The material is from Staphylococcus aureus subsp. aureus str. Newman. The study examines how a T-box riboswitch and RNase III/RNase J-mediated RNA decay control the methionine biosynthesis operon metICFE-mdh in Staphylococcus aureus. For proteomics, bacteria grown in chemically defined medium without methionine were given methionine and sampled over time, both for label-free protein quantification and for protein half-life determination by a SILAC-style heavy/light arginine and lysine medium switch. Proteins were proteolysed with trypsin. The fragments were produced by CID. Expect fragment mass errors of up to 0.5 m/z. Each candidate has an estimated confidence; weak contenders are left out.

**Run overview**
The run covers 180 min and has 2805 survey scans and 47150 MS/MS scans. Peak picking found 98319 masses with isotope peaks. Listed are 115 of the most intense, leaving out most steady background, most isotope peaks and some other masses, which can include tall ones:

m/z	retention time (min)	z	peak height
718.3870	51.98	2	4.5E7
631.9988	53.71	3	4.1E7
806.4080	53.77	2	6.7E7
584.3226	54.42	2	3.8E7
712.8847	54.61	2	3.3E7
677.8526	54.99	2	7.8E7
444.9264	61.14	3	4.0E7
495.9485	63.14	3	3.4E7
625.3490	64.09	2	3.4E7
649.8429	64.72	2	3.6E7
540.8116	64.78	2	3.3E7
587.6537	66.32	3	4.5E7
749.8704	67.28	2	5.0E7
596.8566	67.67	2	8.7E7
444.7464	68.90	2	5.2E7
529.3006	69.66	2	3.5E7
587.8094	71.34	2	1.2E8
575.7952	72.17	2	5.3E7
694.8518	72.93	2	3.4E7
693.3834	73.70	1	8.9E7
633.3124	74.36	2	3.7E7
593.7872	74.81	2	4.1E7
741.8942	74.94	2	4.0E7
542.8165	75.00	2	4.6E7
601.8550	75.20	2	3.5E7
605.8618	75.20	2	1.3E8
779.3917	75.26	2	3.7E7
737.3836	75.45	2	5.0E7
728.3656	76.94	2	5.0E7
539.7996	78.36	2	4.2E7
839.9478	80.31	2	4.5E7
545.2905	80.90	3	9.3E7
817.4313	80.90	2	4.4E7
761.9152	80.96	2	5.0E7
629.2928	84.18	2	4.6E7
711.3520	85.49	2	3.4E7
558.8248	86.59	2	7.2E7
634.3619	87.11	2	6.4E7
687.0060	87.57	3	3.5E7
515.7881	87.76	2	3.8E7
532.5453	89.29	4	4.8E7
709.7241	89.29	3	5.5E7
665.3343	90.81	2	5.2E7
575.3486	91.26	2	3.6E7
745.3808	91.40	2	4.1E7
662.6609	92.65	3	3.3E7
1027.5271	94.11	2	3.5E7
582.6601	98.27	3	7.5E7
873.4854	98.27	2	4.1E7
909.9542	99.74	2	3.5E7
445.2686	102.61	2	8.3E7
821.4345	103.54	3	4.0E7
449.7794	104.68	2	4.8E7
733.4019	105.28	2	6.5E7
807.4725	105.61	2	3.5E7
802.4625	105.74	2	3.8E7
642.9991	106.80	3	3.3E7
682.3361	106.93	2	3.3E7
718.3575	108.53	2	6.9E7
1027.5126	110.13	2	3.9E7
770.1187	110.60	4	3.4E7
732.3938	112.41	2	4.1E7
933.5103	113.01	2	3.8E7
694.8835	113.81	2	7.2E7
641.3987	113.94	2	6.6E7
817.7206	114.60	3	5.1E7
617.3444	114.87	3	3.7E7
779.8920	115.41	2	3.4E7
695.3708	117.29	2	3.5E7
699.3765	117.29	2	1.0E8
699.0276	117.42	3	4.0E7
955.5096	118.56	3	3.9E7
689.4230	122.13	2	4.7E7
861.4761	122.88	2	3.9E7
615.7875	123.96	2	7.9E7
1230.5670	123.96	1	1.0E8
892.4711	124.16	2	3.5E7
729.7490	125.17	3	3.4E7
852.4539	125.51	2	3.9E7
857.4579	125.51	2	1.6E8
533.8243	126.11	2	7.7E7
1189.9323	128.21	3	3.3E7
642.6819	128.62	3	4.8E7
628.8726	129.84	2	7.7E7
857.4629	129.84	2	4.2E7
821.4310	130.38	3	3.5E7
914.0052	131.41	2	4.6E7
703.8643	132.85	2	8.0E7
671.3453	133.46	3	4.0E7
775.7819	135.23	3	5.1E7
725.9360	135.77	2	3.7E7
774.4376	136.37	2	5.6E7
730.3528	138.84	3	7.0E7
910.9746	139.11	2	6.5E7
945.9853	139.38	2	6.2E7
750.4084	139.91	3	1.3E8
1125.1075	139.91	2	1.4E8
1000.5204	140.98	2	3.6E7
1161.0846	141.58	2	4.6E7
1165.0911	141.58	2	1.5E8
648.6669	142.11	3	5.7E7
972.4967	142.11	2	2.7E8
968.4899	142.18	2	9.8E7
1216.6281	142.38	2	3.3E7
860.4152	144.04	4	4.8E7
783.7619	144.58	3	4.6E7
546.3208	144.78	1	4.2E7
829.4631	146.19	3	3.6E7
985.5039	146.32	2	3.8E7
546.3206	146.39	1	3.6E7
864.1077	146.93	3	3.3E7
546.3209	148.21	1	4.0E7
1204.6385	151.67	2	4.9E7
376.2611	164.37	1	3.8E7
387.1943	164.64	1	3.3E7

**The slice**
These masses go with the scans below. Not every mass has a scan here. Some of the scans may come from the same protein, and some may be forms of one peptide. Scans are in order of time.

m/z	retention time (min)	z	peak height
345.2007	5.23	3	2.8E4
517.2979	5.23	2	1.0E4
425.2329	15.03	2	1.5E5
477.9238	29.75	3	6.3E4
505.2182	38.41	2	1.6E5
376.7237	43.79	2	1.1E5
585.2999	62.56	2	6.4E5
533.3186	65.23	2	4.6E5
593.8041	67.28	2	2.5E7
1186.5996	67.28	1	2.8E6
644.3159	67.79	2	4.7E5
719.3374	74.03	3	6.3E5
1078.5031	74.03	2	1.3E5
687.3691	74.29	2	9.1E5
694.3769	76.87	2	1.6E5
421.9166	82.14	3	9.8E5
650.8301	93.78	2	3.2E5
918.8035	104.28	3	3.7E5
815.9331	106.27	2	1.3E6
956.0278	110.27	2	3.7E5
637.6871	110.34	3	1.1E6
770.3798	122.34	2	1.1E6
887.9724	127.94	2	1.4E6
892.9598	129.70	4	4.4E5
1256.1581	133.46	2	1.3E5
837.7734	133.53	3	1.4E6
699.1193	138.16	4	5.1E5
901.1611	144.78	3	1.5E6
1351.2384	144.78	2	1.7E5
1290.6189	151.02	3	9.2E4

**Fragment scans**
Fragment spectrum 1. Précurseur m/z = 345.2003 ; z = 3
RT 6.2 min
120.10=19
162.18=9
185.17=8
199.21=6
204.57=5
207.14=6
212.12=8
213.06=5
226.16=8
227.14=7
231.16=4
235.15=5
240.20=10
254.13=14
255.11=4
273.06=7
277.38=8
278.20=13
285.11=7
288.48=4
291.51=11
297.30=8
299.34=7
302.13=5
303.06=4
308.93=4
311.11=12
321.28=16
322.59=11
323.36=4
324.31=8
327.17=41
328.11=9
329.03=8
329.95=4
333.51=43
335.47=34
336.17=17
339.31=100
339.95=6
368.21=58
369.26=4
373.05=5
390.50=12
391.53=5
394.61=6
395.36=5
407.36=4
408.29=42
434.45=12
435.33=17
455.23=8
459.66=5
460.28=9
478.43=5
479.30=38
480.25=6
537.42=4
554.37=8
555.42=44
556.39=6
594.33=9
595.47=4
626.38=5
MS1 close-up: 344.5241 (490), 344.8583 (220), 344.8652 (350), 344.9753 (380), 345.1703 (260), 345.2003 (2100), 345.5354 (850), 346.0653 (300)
Assignment: R(+10)SPQFSK(+8)R(+10) [probable]
Source protein: Small ribosomal subunit protein uS9 (rpsI, A6QJ59)
Interpreted peaks: y1 (185.17) | y2 (321.28) | y3 (408.29) | y4 (555.42) | y4^2 (278.20) | y7^2 (434.45) | b2 (254.13) | b4 (479.30) | b4^2 (240.20) | b5 (626.38) | a2 (226.16) | p-H2O^3 (339.31) | imm. F (120.10) | b4 iso1 (480.25) | y4 iso1 (556.39)

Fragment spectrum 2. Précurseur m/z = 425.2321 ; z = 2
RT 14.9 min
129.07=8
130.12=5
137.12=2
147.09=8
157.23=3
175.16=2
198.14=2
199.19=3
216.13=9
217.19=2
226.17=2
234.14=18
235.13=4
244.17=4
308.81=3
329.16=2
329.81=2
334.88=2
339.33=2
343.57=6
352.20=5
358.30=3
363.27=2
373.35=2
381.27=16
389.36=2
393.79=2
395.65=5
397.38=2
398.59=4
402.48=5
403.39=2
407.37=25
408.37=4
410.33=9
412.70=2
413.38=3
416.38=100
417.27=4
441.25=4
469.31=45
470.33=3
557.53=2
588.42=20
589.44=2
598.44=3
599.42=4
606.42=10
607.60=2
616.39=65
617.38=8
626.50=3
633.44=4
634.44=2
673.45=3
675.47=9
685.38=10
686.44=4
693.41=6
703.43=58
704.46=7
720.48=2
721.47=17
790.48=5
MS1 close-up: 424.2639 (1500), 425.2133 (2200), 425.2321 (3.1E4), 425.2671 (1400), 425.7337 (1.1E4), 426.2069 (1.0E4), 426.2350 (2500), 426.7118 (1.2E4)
Assignment: RSPQFSK [probable]
Source protein: Small ribosomal subunit protein uS9 (rpsI, A6QJ59)
Interpreted peaks: y1 (147.09) | y2 (234.14) | y3 (381.27) | y5 (606.42) | y6 (693.41) | b2 (244.17) | b4 (469.31) | b5 (616.39) | b6 (703.43) | y3-H2O (363.27) | b2-H2O (226.17) | b5-H2O (598.44) | b5-NH3 (599.42) | b6-H2O (685.38) | a2 or y2-H2O (216.13) | a5 or y5-H2O (588.42) | y6-H2O or a6 (675.47) | p-H2O^2 (416.38) | b4 iso1 (470.33) | y5 iso1 (607.60) | b5 iso1 (617.38) | b6 iso1 (704.46)

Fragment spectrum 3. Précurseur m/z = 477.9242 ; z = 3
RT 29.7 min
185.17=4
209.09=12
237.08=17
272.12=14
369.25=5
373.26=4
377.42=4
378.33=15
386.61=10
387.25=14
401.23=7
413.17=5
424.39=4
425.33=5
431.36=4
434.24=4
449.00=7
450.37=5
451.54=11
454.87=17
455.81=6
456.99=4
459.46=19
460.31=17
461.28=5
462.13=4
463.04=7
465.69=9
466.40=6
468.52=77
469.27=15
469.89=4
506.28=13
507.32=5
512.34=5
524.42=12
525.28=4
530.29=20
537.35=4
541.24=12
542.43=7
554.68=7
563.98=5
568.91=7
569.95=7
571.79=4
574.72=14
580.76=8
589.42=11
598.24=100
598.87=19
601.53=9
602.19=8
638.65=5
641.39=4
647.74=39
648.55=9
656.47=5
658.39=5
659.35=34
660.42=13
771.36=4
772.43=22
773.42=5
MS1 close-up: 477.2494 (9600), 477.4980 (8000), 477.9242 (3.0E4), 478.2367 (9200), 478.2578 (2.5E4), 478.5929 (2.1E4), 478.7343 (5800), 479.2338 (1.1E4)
Assignment: HVSSLK(+8)LEEESR(+10) [confident]
Source protein: Acetyltransferase, GNAT family protein (NWMN_2033, A0A0H3K9N4)
Interpreted peaks: y1 (185.17) | y2 (272.12) | y3 (401.23) | y4 (530.29) | y5 (659.35) | y6 (772.43) | y7^2 (454.87) | y10^2 (598.24) | y11^2 (647.74) | b2 (237.08) | b5 (524.42) | y10-H2O^2 (589.42) | b5-H2O (506.28) | a2 (209.09) | b5-H2O iso1 (507.32) | b5 iso1 (525.28)

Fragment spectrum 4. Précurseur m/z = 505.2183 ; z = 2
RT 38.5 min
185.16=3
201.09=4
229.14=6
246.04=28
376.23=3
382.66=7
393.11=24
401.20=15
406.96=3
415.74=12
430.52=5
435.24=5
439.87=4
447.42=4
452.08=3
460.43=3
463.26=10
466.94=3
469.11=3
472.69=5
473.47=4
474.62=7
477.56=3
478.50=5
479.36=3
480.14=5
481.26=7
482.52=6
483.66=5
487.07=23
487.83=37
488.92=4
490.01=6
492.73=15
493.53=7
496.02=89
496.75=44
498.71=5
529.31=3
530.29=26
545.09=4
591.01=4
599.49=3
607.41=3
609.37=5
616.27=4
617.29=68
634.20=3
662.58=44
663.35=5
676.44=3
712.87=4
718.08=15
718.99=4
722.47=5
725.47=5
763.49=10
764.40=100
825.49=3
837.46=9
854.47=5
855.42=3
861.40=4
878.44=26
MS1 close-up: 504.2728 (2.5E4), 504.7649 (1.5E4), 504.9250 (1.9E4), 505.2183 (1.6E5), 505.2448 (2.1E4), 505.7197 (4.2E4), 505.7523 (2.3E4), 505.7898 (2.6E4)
Assignment: MNFSESER(+10) [confident]
Source protein: Glutamate-1-semialdehyde 2,1-aminomutase 2 (hemL2, A6QI46)
Interpreted peaks: y1 (185.16) | y3 (401.20) | y4 (530.29) | y5 (617.29) | y6 (764.40) | y7 (878.44) | b2 (246.04) | b3 (393.11) | b4 (480.14) | b5 (609.37) | y7-NH3 (861.40) | b2-NH3 (229.14) | b3-NH3 (376.23) | b4-NH3 (463.26) | p-H2O^2 (496.02)

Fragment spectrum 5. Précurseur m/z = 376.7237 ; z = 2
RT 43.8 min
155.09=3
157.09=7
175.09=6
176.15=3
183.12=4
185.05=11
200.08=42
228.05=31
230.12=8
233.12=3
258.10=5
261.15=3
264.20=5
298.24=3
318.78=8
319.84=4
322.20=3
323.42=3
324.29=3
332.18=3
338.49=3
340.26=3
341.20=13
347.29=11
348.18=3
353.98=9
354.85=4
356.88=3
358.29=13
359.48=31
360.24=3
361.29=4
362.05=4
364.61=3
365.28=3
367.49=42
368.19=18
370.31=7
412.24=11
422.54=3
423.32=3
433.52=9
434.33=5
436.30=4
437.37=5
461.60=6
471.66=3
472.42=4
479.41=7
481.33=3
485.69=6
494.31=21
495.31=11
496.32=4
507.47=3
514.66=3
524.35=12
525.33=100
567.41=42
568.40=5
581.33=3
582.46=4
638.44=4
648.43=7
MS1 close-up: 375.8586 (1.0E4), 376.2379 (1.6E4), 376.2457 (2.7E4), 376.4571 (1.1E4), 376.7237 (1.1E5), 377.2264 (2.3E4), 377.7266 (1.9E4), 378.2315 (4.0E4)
Assignment: NLIDAAK(+8) [probable]
Source protein: NAD dependent epimerase/dehydratase family protein (NWMN_2341, A0A0H3KIN8)
Interpreted peaks: y1 (155.09) | y4 (412.24) | y5 (525.33) | y6 (638.44) | b2 (228.05) | b3 (341.20) | b3-NH3 (324.29) | b6-NH3 (581.33) | a2 (200.08) | p-H2O^2 (367.49)

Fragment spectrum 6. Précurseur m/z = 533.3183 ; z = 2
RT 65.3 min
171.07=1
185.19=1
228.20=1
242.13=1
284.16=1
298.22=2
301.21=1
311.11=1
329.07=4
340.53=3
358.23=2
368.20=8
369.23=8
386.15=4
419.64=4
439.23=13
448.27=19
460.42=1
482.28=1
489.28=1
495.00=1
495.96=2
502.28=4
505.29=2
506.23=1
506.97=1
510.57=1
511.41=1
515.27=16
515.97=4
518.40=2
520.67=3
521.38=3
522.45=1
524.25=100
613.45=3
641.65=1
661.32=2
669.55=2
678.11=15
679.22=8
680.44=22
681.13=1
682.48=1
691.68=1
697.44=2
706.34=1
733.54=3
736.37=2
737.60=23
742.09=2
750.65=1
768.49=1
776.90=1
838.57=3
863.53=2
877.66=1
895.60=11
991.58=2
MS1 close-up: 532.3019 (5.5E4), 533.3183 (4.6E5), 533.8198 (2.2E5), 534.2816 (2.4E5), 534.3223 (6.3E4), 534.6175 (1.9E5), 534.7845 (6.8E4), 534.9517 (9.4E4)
Assignment: GLGTGPTIALR(+10) [confident]
Source protein: Peptidase M20 dimerisation domain-containing protein (NWMN_0511, A0A0H3K762)
Interpreted peaks: y2 (298.22) | y3 (369.23) | y6 (680.44) | y7 (737.60) | y8 (838.57) | y8^2 (419.64) | y9 (895.60) | y9^2 (448.27) | b4 (329.07) | b5 (386.15) | b8 (697.44) | y9-H2O^2 (439.23) | b5-H2O (368.20) | a5 (358.23) | p-H2O^2 (524.25)

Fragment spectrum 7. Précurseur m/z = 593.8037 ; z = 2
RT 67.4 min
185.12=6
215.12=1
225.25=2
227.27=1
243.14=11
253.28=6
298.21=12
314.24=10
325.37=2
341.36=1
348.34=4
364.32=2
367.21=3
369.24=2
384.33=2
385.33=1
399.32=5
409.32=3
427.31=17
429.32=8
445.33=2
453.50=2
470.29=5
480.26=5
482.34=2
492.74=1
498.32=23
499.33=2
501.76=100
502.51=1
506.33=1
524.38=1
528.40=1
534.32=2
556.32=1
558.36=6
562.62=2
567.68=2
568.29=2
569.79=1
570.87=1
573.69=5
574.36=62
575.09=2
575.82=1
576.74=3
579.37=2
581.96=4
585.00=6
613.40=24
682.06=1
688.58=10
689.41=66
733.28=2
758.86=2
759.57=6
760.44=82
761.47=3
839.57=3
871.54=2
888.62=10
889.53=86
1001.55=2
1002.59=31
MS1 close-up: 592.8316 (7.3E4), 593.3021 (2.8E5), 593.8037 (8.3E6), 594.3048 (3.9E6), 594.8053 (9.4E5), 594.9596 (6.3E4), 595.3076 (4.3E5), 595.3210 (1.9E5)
Assignment: ALLEADPEYR(+10) [confident]
Source protein: Small ribosomal subunit protein uS9 (rpsI, A6QJ59)
Interpreted peaks: y2 (348.34) | y4 (574.36) | y5 (689.41) | y6 (760.44) | y7 (889.53) | y8 (1002.59) | y8^2 (501.76) | y9^2 (558.36) | b3 (298.21) | b4 (427.31) | b5 (498.32) | b6 (613.40) | b8 (839.57) | y7-H2O (871.54) | b4-H2O (409.32) | b5-H2O (480.26) | a4 (399.32) | p-H2O^2 (585.00) | b5 iso1 (499.33) | y6 iso1 (761.47)

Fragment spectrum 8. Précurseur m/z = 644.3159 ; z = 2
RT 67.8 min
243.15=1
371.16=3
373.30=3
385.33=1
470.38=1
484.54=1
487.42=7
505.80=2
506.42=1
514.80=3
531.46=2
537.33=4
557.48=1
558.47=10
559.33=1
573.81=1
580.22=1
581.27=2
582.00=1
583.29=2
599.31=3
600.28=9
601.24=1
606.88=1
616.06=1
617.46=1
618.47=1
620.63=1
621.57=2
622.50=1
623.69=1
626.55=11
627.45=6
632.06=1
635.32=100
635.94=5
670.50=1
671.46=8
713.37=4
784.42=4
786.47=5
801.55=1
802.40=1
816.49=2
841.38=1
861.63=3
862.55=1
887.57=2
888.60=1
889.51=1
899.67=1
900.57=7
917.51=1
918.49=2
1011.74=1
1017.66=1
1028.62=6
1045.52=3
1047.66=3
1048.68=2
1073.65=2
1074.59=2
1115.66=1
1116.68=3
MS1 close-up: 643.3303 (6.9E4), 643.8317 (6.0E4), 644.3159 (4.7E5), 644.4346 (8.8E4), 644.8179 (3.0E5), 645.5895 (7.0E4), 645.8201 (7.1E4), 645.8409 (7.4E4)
Assignment: QMQNDLANFAK(+8) [confident]
Source protein: Carboxylic ester hydrolase (NWMN_2350, A0A0H3KAD5)
Interpreted peaks: y3 (373.30) | y4 (487.42) | y5 (558.47) | y6 (671.46) | y7 (786.47) | y8 (900.57) | y9 (1028.62) | y9^2 (514.80) | y9-H2O^2 (505.80) | b3-NH3 (371.16) | b5-H2O (599.31) | b5-NH3 (600.28) | b6-NH3 (713.37) | b7-NH3 (784.42) | b9-NH3 (1045.52) | b10-NH3 (1116.68) | p-H2O^2 (635.32) | y5 iso1 (559.33) | b5-NH3 iso1 (601.24)

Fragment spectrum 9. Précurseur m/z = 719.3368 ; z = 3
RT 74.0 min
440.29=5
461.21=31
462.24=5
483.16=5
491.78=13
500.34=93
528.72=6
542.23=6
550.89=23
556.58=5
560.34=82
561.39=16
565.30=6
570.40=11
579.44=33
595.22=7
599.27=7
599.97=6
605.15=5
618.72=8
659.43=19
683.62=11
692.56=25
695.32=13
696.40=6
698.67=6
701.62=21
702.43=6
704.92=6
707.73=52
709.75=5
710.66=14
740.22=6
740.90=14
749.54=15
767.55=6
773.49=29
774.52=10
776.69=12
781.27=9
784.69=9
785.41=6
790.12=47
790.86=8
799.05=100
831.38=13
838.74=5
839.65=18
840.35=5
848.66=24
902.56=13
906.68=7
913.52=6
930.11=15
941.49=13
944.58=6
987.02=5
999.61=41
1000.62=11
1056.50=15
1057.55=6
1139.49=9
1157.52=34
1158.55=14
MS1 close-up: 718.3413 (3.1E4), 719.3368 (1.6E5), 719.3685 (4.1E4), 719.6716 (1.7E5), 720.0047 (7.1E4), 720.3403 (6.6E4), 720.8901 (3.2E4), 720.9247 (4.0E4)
Assignment: YYQHEGYDTPENVVYIR(+10) [confident]
Source protein: Acetyltransferase, GNAT family protein (NWMN_2033, A0A0H3K9N4)
Interpreted peaks: y3 (461.21) | y4 (560.34) | y5 (659.43) | y6 (773.49) | y7 (902.56) | y8 (999.61) | y8^2 (500.34) | y9^2 (550.89) | b7 (941.49) | b8 (1056.50) | b8^2 (528.72) | b9 (1157.52) | b9^2 (579.44) | b11^2 (692.56) | b12^2 (749.54) | b13^2 (799.05) | b14^2 (848.66) | b15^2 (930.11) | b9-H2O (1139.49) | b9-H2O^2 (570.40) | b14-H2O^2 (839.65) | y3 iso1 (462.24) | y4 iso1 (561.39) | y6 iso1 (774.52) | y8 iso1 (1000.62) | b8 iso1 (1057.55) | b9 iso1 (1158.55)

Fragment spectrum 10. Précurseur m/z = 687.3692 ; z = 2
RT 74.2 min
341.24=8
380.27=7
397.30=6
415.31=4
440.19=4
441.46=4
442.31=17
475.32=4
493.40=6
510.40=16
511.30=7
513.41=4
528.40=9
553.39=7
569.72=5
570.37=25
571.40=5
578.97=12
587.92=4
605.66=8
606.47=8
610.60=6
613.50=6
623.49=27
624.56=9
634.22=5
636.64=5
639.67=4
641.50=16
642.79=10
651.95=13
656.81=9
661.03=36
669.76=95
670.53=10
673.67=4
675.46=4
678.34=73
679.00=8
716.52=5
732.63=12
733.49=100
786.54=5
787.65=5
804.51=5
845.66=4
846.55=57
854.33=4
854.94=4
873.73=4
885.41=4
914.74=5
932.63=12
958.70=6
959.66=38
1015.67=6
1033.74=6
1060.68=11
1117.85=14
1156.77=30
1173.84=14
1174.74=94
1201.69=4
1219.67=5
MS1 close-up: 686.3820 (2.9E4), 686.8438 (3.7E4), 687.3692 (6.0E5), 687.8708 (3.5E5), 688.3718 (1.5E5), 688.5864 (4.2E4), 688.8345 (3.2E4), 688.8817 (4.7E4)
Assignment: AQGGTLIYQTWK(+8) [confident]
Source protein: NAD dependent epimerase/dehydratase family protein (NWMN_2341, A0A0H3KIN8)
Interpreted peaks: y2 (341.24) | y3 (442.31) | y4 (570.37) | y5 (733.49) | y6 (846.55) | y7 (959.66) | y8 (1060.68) | y9 (1117.85) | y10 (1174.74) | y10^2 (587.92) | y11^2 (651.95) | b5 (415.31) | b6 (528.40) | b7 (641.50) | b8 (804.51) | b9 (932.63) | b10 (1033.74) | b11 (1219.67) | y4-NH3 (553.39) | y5-NH3 (716.52) | y10-H2O (1156.77) | y10-H2O^2 (578.97) | b5-H2O (397.30) | b6-H2O (510.40) | b7-H2O (623.49) | b8-H2O (786.54) | b10-H2O (1015.67) | b11-H2O (1201.69) | a7 (613.50) | p-H2O^2 (678.34) | y4 iso1 (571.40) | b7-H2O iso1 (624.56)

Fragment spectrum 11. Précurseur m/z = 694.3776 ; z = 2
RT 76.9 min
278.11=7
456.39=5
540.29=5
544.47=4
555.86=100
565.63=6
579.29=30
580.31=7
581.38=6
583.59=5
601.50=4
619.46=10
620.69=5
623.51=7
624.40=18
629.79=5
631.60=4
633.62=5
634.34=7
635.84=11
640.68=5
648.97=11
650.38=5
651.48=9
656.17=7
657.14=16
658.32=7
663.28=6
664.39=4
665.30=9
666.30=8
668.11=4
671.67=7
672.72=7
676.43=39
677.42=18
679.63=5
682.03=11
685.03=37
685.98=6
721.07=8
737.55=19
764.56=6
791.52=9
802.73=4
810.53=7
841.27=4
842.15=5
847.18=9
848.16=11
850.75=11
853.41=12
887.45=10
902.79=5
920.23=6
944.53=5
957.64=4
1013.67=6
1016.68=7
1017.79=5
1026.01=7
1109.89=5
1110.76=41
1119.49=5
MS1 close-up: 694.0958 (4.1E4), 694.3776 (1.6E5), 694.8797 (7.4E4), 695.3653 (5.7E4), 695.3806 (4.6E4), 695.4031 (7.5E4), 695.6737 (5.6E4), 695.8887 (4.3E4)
Assignment: YNPYILNQINK(+8) [confident]
Source protein: SdrH protein (sdrH, A0A0H3KHU5)
Interpreted peaks: y5 (624.40) | y6 (737.55) | y7 (850.75) | y8 (1013.67) | y9 (1110.76) | y9^2 (555.86) | b2 (278.11) | b5 (651.48) | b6 (764.56) | b5-NH3 (634.34) | p-H2O^2 (685.03)

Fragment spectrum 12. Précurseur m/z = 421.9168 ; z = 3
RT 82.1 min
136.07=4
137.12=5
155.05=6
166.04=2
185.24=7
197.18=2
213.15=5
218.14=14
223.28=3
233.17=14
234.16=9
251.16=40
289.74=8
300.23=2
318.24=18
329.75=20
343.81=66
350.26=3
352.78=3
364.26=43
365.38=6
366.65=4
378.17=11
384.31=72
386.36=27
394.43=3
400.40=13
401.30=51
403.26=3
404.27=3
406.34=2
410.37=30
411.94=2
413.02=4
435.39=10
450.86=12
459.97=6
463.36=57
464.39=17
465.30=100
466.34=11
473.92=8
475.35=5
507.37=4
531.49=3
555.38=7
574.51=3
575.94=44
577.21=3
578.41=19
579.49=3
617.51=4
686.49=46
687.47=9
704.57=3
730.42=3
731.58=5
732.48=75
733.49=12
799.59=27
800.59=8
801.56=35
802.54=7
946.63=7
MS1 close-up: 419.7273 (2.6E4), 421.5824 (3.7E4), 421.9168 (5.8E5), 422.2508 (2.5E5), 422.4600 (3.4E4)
Assignment: K(+8)LK(+8)NWLM(ox)YK(+8) [possible]; else K(+8)LK(+8)NWM(ox)LYK(+8) [unlikely]
The order of two neighbouring residues is in doubt.
Interpreted peaks, assuming the first: y2 (318.24) | y3 (465.30) | y4 (578.41) | y4^2 (289.74) | b3 (386.36) | b4^2 (251.16) | b5 (686.49) | b5^2 (343.81) | b6 (799.59) | b6^2 (400.40) | b7 (946.63) | b7^2 (473.92) | y2-H2O (300.23) | y3^2 or b2-NH3 (233.17) | imm. Y (136.07) | y3 iso1 (466.34) | y4 iso1 (579.49) | b5 iso1 (687.47) | b6 iso1 (800.59)

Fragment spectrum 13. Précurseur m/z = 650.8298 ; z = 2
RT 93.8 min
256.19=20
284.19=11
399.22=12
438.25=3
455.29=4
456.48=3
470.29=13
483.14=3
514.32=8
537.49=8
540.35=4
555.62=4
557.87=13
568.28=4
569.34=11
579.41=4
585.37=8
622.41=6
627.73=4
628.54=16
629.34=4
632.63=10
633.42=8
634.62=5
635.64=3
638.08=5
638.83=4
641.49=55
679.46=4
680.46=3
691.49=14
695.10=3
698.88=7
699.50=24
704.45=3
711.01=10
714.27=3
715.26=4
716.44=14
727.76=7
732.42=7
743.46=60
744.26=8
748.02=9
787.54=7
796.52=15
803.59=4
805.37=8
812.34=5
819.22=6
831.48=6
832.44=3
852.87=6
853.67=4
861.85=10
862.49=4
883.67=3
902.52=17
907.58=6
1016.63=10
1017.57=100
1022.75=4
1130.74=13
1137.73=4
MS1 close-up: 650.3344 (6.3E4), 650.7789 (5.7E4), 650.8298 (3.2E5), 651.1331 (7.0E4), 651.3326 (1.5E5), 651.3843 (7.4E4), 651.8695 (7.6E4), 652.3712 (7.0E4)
Assignment: LGLDDEINFEK(+8) [probable]
Source protein: DUS-like FMN-binding domain-containing protein (CV021_04255, A0A7Z1N594)
Interpreted peaks: y6 (787.54) | y7 (902.52) | y8 (1017.57) | y9 (1130.74) | b4 (399.22) | b5 (514.32) | y10-H2O^2 (585.37) | a3 (256.19) | y2 or b3 (284.19)

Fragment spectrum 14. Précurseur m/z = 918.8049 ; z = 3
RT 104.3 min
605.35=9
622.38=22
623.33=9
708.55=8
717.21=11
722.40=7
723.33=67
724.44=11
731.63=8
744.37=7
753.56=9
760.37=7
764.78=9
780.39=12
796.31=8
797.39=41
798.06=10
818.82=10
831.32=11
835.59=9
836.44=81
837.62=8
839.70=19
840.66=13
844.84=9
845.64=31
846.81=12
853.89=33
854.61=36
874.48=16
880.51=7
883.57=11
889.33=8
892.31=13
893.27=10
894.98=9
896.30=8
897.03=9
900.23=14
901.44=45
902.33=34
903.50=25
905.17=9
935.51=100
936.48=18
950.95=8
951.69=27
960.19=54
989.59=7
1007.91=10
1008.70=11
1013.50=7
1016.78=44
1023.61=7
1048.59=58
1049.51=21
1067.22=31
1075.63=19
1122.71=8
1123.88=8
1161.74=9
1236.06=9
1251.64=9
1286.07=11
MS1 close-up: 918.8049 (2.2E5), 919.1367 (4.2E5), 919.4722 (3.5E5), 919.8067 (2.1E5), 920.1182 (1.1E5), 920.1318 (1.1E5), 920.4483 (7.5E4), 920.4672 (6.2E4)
Assignment: AELYQPAHLVQNNDIIVITC(cam)NYR(+10) [probable]
Source protein: Carboxylic ester hydrolase (NWMN_2350, A0A0H3KAD5)
Interpreted peaks: y4 (622.38) | y5 (723.33) | y6 (836.44) | y7 (935.51) | y8 (1048.59) | y9 (1161.74) | y18^2 (1075.63) | y19^3 (760.37) | b5 (605.35) | b9 (1023.61) | b10 (1122.71) | b14^2 (797.39) | b15^2 (853.89) | b17^2 (960.19) | b18^2 (1016.78) | b19^2 (1067.22) | y4 iso1 (623.33) | y5 iso1 (724.44) | y6 iso1 (837.62) | y7 iso1 (936.48) | y8 iso1 (1049.51)

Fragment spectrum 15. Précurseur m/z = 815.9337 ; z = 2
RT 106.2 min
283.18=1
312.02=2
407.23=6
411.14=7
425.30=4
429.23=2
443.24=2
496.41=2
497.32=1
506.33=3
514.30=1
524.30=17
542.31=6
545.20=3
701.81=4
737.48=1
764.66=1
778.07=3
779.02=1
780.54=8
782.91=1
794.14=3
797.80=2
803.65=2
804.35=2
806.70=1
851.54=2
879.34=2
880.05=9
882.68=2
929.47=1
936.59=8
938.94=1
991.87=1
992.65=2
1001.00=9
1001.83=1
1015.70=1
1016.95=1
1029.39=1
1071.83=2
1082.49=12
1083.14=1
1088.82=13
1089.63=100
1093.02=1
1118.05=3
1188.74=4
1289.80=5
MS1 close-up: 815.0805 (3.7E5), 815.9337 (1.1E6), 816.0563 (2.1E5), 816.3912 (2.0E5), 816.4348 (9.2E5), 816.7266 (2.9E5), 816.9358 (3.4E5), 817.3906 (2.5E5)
Assignment: EVITVPFNDINAYK(+8) [probable]
Source protein: Glutamate-1-semialdehyde 2,1-aminomutase 2 (hemL2, A6QI46)
Interpreted peaks: y8 (992.65) | y9 (1089.63) | y10 (1188.74) | y11 (1289.80) | b5 (542.31) | b4-H2O (425.30) | b5-H2O (524.30)

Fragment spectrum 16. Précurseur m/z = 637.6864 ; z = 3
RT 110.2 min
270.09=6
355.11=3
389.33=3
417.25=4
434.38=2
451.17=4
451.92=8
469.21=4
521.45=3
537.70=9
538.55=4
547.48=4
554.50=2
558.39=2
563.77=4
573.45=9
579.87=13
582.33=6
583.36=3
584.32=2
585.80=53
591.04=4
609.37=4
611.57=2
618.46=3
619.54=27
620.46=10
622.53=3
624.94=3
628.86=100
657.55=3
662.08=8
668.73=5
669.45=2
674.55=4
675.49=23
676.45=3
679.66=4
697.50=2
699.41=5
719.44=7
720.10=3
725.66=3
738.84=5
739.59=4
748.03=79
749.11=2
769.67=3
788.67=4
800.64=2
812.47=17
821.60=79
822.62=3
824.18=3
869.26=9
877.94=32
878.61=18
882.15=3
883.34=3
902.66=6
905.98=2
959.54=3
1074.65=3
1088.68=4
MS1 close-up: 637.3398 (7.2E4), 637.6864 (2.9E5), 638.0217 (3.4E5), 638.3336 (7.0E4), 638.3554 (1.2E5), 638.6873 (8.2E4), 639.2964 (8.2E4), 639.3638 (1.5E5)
Assignment: GVLFGTPTELEIEFSK(+8)K(+8) [confident]
Source protein: Glutamate-1-semialdehyde 2,1-aminomutase 2 (hemL2, A6QI46)
Interpreted peaks: y12^2 (719.44) | y13^2 (748.03) | y14^2 (821.60) | y15^2 (877.94) | y15^3 (585.80) | b3 (270.09) | b4 (417.25) | b9^2 (451.92) | y14-H2O^2 (812.47) | y15-H2O^2 (869.26) | y15-H2O^3 (579.87)

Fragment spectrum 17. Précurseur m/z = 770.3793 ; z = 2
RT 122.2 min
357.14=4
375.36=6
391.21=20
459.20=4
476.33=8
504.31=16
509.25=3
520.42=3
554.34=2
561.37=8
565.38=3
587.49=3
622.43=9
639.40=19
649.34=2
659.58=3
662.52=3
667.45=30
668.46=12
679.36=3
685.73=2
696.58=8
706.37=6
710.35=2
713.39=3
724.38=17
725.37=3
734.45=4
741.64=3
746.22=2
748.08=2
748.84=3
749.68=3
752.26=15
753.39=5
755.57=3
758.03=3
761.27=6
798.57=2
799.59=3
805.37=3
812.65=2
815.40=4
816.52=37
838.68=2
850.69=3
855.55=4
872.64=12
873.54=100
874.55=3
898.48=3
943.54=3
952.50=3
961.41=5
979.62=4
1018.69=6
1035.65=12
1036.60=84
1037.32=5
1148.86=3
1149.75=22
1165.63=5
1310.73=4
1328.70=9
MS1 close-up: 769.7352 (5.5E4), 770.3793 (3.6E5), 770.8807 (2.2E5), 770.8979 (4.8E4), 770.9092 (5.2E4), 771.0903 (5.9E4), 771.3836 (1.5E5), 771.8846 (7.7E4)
Assignment: FGWLYGPGTWYGK(+8) [confident]
Source protein: NAD dependent epimerase/dehydratase family protein (NWMN_2341, A0A0H3KIN8)
Interpreted peaks: y3 (375.36) | y4 (561.37) | y5 (662.52) | y7 (816.52) | y8 (873.54) | y9 (1036.60) | y10 (1149.75) | b3 (391.21) | b4 (504.31) | b5 (667.45) | b6 (724.38) | b9 (979.62) | b10 (1165.63) | b11 (1328.70) | y7-H2O (798.57) | y8-H2O (855.55) | b5-H2O (649.34) | b6-H2O (706.37) | b11-H2O (1310.73) | a4 (476.33) | a5 (639.40) | b6 iso1 (725.37) | y8 iso1 (874.55)

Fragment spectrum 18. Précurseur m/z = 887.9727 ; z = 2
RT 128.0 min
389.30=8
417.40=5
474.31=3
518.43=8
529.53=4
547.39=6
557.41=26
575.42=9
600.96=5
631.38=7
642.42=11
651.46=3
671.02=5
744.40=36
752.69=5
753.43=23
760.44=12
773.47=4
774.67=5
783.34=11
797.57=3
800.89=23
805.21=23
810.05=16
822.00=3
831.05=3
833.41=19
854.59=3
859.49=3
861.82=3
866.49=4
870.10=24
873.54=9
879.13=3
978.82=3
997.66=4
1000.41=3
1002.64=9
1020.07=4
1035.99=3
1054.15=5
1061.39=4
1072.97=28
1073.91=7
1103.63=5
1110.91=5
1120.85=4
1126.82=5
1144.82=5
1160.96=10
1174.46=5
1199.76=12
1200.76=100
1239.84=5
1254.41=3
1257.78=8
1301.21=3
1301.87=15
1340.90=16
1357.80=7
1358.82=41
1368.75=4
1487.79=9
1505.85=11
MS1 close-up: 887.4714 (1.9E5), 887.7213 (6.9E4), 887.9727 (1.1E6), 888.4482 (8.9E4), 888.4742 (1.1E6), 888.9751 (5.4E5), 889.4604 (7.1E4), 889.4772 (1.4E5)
Compared with scan 16, the neutral mass is about 136.11 Da lighter. Recurring here: scan 16's b4. Moved by the same mass, divided by the ion's charge: that scan's y12^2 to 651.46 (y11^2 here), y14^2 to 753.43 (y13^2 here), y15^2 to 810.05 (y14^2 here).
Assignment: GVLFGTPTELEIEFSK(+8) [confident]
Source protein: Glutamate-1-semialdehyde 2,1-aminomutase 2 (hemL2, A6QI46)
Interpreted peaks: y3 (389.30) | y4 (518.43) | y5 (631.38) | y6 (760.44) | y7 (873.54) | y8 (1002.64) | y9 (1103.63) | y10 (1200.76) | y10^2 (600.96) | y11 (1301.87) | y11^2 (651.46) | y12 (1358.82) | y13 (1505.85) | y13^2 (753.43) | y14^2 (810.05) | b4 (417.40) | b5 (474.31) | b6 (575.42) | b8 (773.47) | b11 (1144.82) | b12 (1257.78) | y11-H2O^2 (642.42) | y13-H2O (1487.79) | y13-H2O^2 (744.40) | b6-H2O (557.41) | b10-H2O (997.66) | b11-H2O (1126.82) | b12-H2O (1239.84) | b13-H2O (1368.75) | a6 (547.39) | p-H2O^2 (879.13)

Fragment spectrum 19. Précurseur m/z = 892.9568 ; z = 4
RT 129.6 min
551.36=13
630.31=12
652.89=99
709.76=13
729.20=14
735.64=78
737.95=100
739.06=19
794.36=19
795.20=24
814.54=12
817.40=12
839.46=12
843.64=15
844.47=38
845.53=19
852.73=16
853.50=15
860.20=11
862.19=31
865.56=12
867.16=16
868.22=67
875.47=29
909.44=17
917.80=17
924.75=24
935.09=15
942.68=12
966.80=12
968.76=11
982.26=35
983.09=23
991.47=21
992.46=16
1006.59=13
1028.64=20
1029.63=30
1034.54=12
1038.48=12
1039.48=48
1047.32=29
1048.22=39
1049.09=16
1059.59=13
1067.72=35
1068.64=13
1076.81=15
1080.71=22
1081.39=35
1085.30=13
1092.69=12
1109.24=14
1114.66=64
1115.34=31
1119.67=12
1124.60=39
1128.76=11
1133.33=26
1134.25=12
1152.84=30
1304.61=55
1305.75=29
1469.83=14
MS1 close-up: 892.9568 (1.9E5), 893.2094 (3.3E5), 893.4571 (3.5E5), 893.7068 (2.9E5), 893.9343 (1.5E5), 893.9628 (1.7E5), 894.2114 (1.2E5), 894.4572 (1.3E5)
Assignment: INTTGGQIHGITQDGLDIFLGIPYAEPPVHDNR(+10) [confident]
Source protein: Carboxylic ester hydrolase (NWMN_2350, A0A0H3KAD5)
Interpreted peaks: y4 (551.36) | y7 (844.47) | y11 (1304.61) | y11^2 (652.89) | y13^2 (737.95) | y15^2 (868.22) | y16^2 (924.75) | y17^2 (982.26) | y18^2 (1038.48) | y20^2 (1124.60) | y26^3 (966.80) | y31^3 (1114.66) | y32^3 (1152.84) | b11 (1092.69) | b19^2 (991.47) | b20^2 (1048.22) | b21^2 (1076.81) | b22^2 (1133.33) | y7 iso1 (845.53) | y11 iso1 (1305.75)

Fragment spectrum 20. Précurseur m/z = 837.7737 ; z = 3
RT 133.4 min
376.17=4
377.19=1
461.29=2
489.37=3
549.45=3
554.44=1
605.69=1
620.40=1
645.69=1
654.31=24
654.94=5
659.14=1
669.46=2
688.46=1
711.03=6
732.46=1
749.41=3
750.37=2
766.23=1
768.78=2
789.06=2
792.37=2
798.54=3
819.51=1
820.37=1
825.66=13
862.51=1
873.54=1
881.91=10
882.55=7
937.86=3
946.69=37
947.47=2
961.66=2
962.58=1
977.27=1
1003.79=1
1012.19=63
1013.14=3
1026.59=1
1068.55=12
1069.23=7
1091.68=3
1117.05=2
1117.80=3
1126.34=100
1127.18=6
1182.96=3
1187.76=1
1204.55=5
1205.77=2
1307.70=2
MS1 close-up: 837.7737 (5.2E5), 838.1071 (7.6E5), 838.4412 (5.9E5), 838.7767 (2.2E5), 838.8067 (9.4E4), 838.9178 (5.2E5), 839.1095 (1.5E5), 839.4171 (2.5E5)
Assignment: FIDIMELNDIPLK(+8)YEDVQTAK(+8) [confident]
Source protein: Carboxylic ester hydrolase (NWMN_2350, A0A0H3KAD5)
Interpreted peaks: y7 (798.54) | y8 (961.66) | y9^2 (549.45) | y11^2 (654.31) | y12^2 (711.03) | y14^2 (825.66) | y15^2 (881.91) | y16^2 (946.69) | y17^2 (1012.19) | y18^2 (1068.55) | y19^2 (1126.34) | y20^2 (1182.96) | y20^3 (789.06) | b3 (376.17) | b4 (489.37) | b6 (749.41) | b9 (1091.68) | b10 (1204.55) | b3 iso1 (377.19) | y8 iso1 (962.58)

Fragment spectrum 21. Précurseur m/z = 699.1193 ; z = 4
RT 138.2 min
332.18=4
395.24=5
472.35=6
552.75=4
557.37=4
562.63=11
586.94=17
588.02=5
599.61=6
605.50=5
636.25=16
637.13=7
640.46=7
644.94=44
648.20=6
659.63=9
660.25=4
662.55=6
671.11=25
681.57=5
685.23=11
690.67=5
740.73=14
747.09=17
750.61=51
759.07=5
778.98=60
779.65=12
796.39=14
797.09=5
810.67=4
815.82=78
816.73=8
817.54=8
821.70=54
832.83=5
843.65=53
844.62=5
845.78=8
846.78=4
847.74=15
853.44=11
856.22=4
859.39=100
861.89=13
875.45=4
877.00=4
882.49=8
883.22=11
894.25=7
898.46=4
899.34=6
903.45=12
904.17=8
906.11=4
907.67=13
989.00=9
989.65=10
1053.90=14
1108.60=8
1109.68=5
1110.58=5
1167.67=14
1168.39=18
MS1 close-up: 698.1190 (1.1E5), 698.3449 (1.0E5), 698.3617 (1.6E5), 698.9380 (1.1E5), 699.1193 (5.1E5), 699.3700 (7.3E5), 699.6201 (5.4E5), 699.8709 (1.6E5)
Assignment: FALQDLEYQWIDVTQHQFK(+8)PIR(+10) [confident]
Source protein: FMN-dependent NADPH-azoreductase (NWMN_0573, A0A0H3K7B5)
Interpreted peaks: y3 (395.24) | y7^2 (472.35) | y9^2 (586.94) | y12^2 (750.61) | y13^2 (843.65) | y14^2 (907.67) | y15^2 (989.00) | y16^2 (1053.90) | y17^3 (740.73) | y18^2 (1167.67) | y18^3 (778.98) | y19^3 (821.70) | y20^3 (859.39) | b3 (332.18) | b9 (1108.60) | b14^2 (861.89) | b9 iso1 (1109.68)

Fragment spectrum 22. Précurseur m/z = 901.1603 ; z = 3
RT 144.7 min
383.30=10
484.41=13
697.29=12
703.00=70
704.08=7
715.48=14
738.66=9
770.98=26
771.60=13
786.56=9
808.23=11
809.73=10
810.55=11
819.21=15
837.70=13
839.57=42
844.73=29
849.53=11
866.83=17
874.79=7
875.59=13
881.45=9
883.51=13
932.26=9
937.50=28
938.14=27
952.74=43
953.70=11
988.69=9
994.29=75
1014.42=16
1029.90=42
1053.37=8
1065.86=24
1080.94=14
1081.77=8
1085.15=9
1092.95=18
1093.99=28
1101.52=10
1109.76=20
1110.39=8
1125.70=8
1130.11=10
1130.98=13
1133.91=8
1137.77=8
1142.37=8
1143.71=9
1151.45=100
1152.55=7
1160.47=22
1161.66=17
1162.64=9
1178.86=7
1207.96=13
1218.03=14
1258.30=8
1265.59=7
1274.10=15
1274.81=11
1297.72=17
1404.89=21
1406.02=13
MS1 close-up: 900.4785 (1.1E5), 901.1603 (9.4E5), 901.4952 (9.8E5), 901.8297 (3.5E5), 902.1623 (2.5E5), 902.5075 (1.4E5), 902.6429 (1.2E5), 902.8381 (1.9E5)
Assignment: ADTIDQALADFK(+8)PEIIINQITDLK(+8) [confident]
Source protein: NAD dependent epimerase/dehydratase family protein (NWMN_2341, A0A0H3KIN8)
Interpreted peaks: y3 (383.30) | y4 (484.41) | y7 (839.57) | y8 (952.74) | y9 (1065.86) | y10 (1178.86) | y12 (1404.89) | y12^2 (703.00) | y13^2 (770.98) | y14^2 (844.73) | y16^2 (937.50) | y17^2 (994.29) | y18^2 (1029.90) | y19^2 (1093.99) | y20^2 (1151.45) | y21^2 (1207.96) | y22^2 (1258.30) | b7 (715.48) | b12 (1297.72) | b15^2 (819.21) | b16^2 (875.59) | b17^2 (932.26) | b19^2 (1053.37) | b20^2 (1109.76) | b21^2 (1160.47) | b22^2 (1218.03) | y20-H2O^2 (1142.37) | b9-H2O (881.45) | b11-H2O (1143.71) | y8 iso1 (953.70) | y12 iso1 (1406.02)

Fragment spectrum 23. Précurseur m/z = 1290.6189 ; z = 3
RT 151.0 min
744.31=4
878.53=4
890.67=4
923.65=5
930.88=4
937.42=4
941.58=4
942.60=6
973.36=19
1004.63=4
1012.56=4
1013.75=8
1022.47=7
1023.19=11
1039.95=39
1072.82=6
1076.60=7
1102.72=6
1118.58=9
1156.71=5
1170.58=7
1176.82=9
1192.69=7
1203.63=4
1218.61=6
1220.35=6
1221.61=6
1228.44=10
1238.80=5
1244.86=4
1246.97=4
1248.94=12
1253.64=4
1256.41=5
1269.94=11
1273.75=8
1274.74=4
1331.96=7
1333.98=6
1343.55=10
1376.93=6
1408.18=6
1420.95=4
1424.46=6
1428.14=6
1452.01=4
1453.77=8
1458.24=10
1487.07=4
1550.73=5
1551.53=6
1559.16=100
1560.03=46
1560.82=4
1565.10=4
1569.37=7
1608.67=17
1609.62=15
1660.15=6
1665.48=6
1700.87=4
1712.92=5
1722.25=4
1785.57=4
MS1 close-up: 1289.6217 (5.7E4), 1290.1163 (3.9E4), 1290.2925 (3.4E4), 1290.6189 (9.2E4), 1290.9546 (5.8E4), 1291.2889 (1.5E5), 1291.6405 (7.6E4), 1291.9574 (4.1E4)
Assignment: not identified

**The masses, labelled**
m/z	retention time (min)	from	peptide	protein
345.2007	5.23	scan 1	R(+10)SPQFSK(+8)R(+10)	rpsI
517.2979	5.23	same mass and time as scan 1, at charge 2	R(+10)SPQFSK(+8)R(+10)	rpsI
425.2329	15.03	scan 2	RSPQFSK	rpsI
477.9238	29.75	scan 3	HVSSLK(+8)LEEESR(+10)	Acetyltransferase, GNAT family protein (A0A0H3K9N4)
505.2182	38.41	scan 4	MNFSESER(+10)	hemL2
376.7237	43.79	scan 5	NLIDAAK(+8)	NAD dependent epimerase/dehydratase family protein (A0A0H3KIN8)
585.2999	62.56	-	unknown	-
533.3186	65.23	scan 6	GLGTGPTIALR(+10)	Peptidase M20 dimerisation domain-containing protein (A0A0H3K762)
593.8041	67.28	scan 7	ALLEADPEYR(+10)	rpsI
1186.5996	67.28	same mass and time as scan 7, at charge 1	ALLEADPEYR(+10)	rpsI
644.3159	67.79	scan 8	QMQNDLANFAK(+8)	Carboxylic ester hydrolase (A0A0H3KAD5)
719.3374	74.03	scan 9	YYQHEGYDTPENVVYIR(+10)	Acetyltransferase, GNAT family protein (A0A0H3K9N4)
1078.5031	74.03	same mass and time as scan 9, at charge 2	YYQHEGYDTPENVVYIR(+10)	Acetyltransferase, GNAT family protein (A0A0H3K9N4)
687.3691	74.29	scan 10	AQGGTLIYQTWK(+8)	NAD dependent epimerase/dehydratase family protein (A0A0H3KIN8)
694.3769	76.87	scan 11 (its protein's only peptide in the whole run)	YNPYILNQINK(+8)	sdrH (rests on one peptide)
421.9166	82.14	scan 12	K(+8)LK(+8)NWLM(ox)YK(+8) (only a guess)	-
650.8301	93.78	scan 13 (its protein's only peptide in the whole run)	LGLDDEINFEK(+8)	DUS-like FMN-binding domain-containing protein (A0A7Z1N594) (rests on one peptide)
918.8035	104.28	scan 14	AELYQPAHLVQNNDIIVITC(cam)NYR(+10)	Carboxylic ester hydrolase (A0A0H3KAD5)
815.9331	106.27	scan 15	EVITVPFNDINAYK(+8)	hemL2
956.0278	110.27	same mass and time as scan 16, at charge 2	GVLFGTPTELEIEFSK(+8)K(+8)	hemL2
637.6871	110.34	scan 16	GVLFGTPTELEIEFSK(+8)K(+8)	hemL2
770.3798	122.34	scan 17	FGWLYGPGTWYGK(+8)	NAD dependent epimerase/dehydratase family protein (A0A0H3KIN8)
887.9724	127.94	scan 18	GVLFGTPTELEIEFSK(+8)	hemL2
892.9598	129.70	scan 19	INTTGGQIHGITQDGLDIFLGIPYAEPPVHDNR(+10)	Carboxylic ester hydrolase (A0A0H3KAD5)
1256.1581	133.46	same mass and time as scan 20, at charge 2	FIDIMELNDIPLK(+8)YEDVQTAK(+8)	Carboxylic ester hydrolase (A0A0H3KAD5)
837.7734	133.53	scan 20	FIDIMELNDIPLK(+8)YEDVQTAK(+8)	Carboxylic ester hydrolase (A0A0H3KAD5)
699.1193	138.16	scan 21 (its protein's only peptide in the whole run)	FALQDLEYQWIDVTQHQFK(+8)PIR(+10)	FMN-dependent NADPH-azoreductase (A0A0H3K7B5) (rests on one peptide)
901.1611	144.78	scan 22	ADTIDQALADFK(+8)PEIIINQITDLK(+8)	NAD dependent epimerase/dehydratase family protein (A0A0H3KIN8)
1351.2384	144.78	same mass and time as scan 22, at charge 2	ADTIDQALADFK(+8)PEIIINQITDLK(+8)	NAD dependent epimerase/dehydratase family protein (A0A0H3KIN8)
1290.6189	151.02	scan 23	unknown	-

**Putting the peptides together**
- Scans 1, 2 and 7: 3 peptides of Small ribosomal subunit protein uS9 (rpsI, A6QJ59). These scans cover residues 86-95 and 123-130 of its 130 residues.
- Scans 3 and 9: 2 peptides of Acetyltransferase, GNAT family protein (NWMN_2033, A0A0H3K9N4). These scans cover residues 73-89 and 169-180 of its 286 residues.
- Scans 4, 15, 16 and 18: 4 peptides of Glutamate-1-semialdehyde 2,1-aminomutase 2 (hemL2, A6QI46). These scans cover residues 1-8, 85-101 and 178-191 of its 429 residues.
- Scans 5, 10, 17 and 22: 4 peptides of NAD dependent epimerase/dehydratase family protein (NWMN_2341, A0A0H3KIN8). These scans cover residues 56-79, 96-102, 164-176 and 265-276 of its 283 residues.
- Scans 8, 14, 19 and 20: 4 peptides of Carboxylic ester hydrolase (NWMN_2350, A0A0H3KAD5). These scans cover residues 3-35, 115-137, 318-338 and 420-430 of its 450 residues.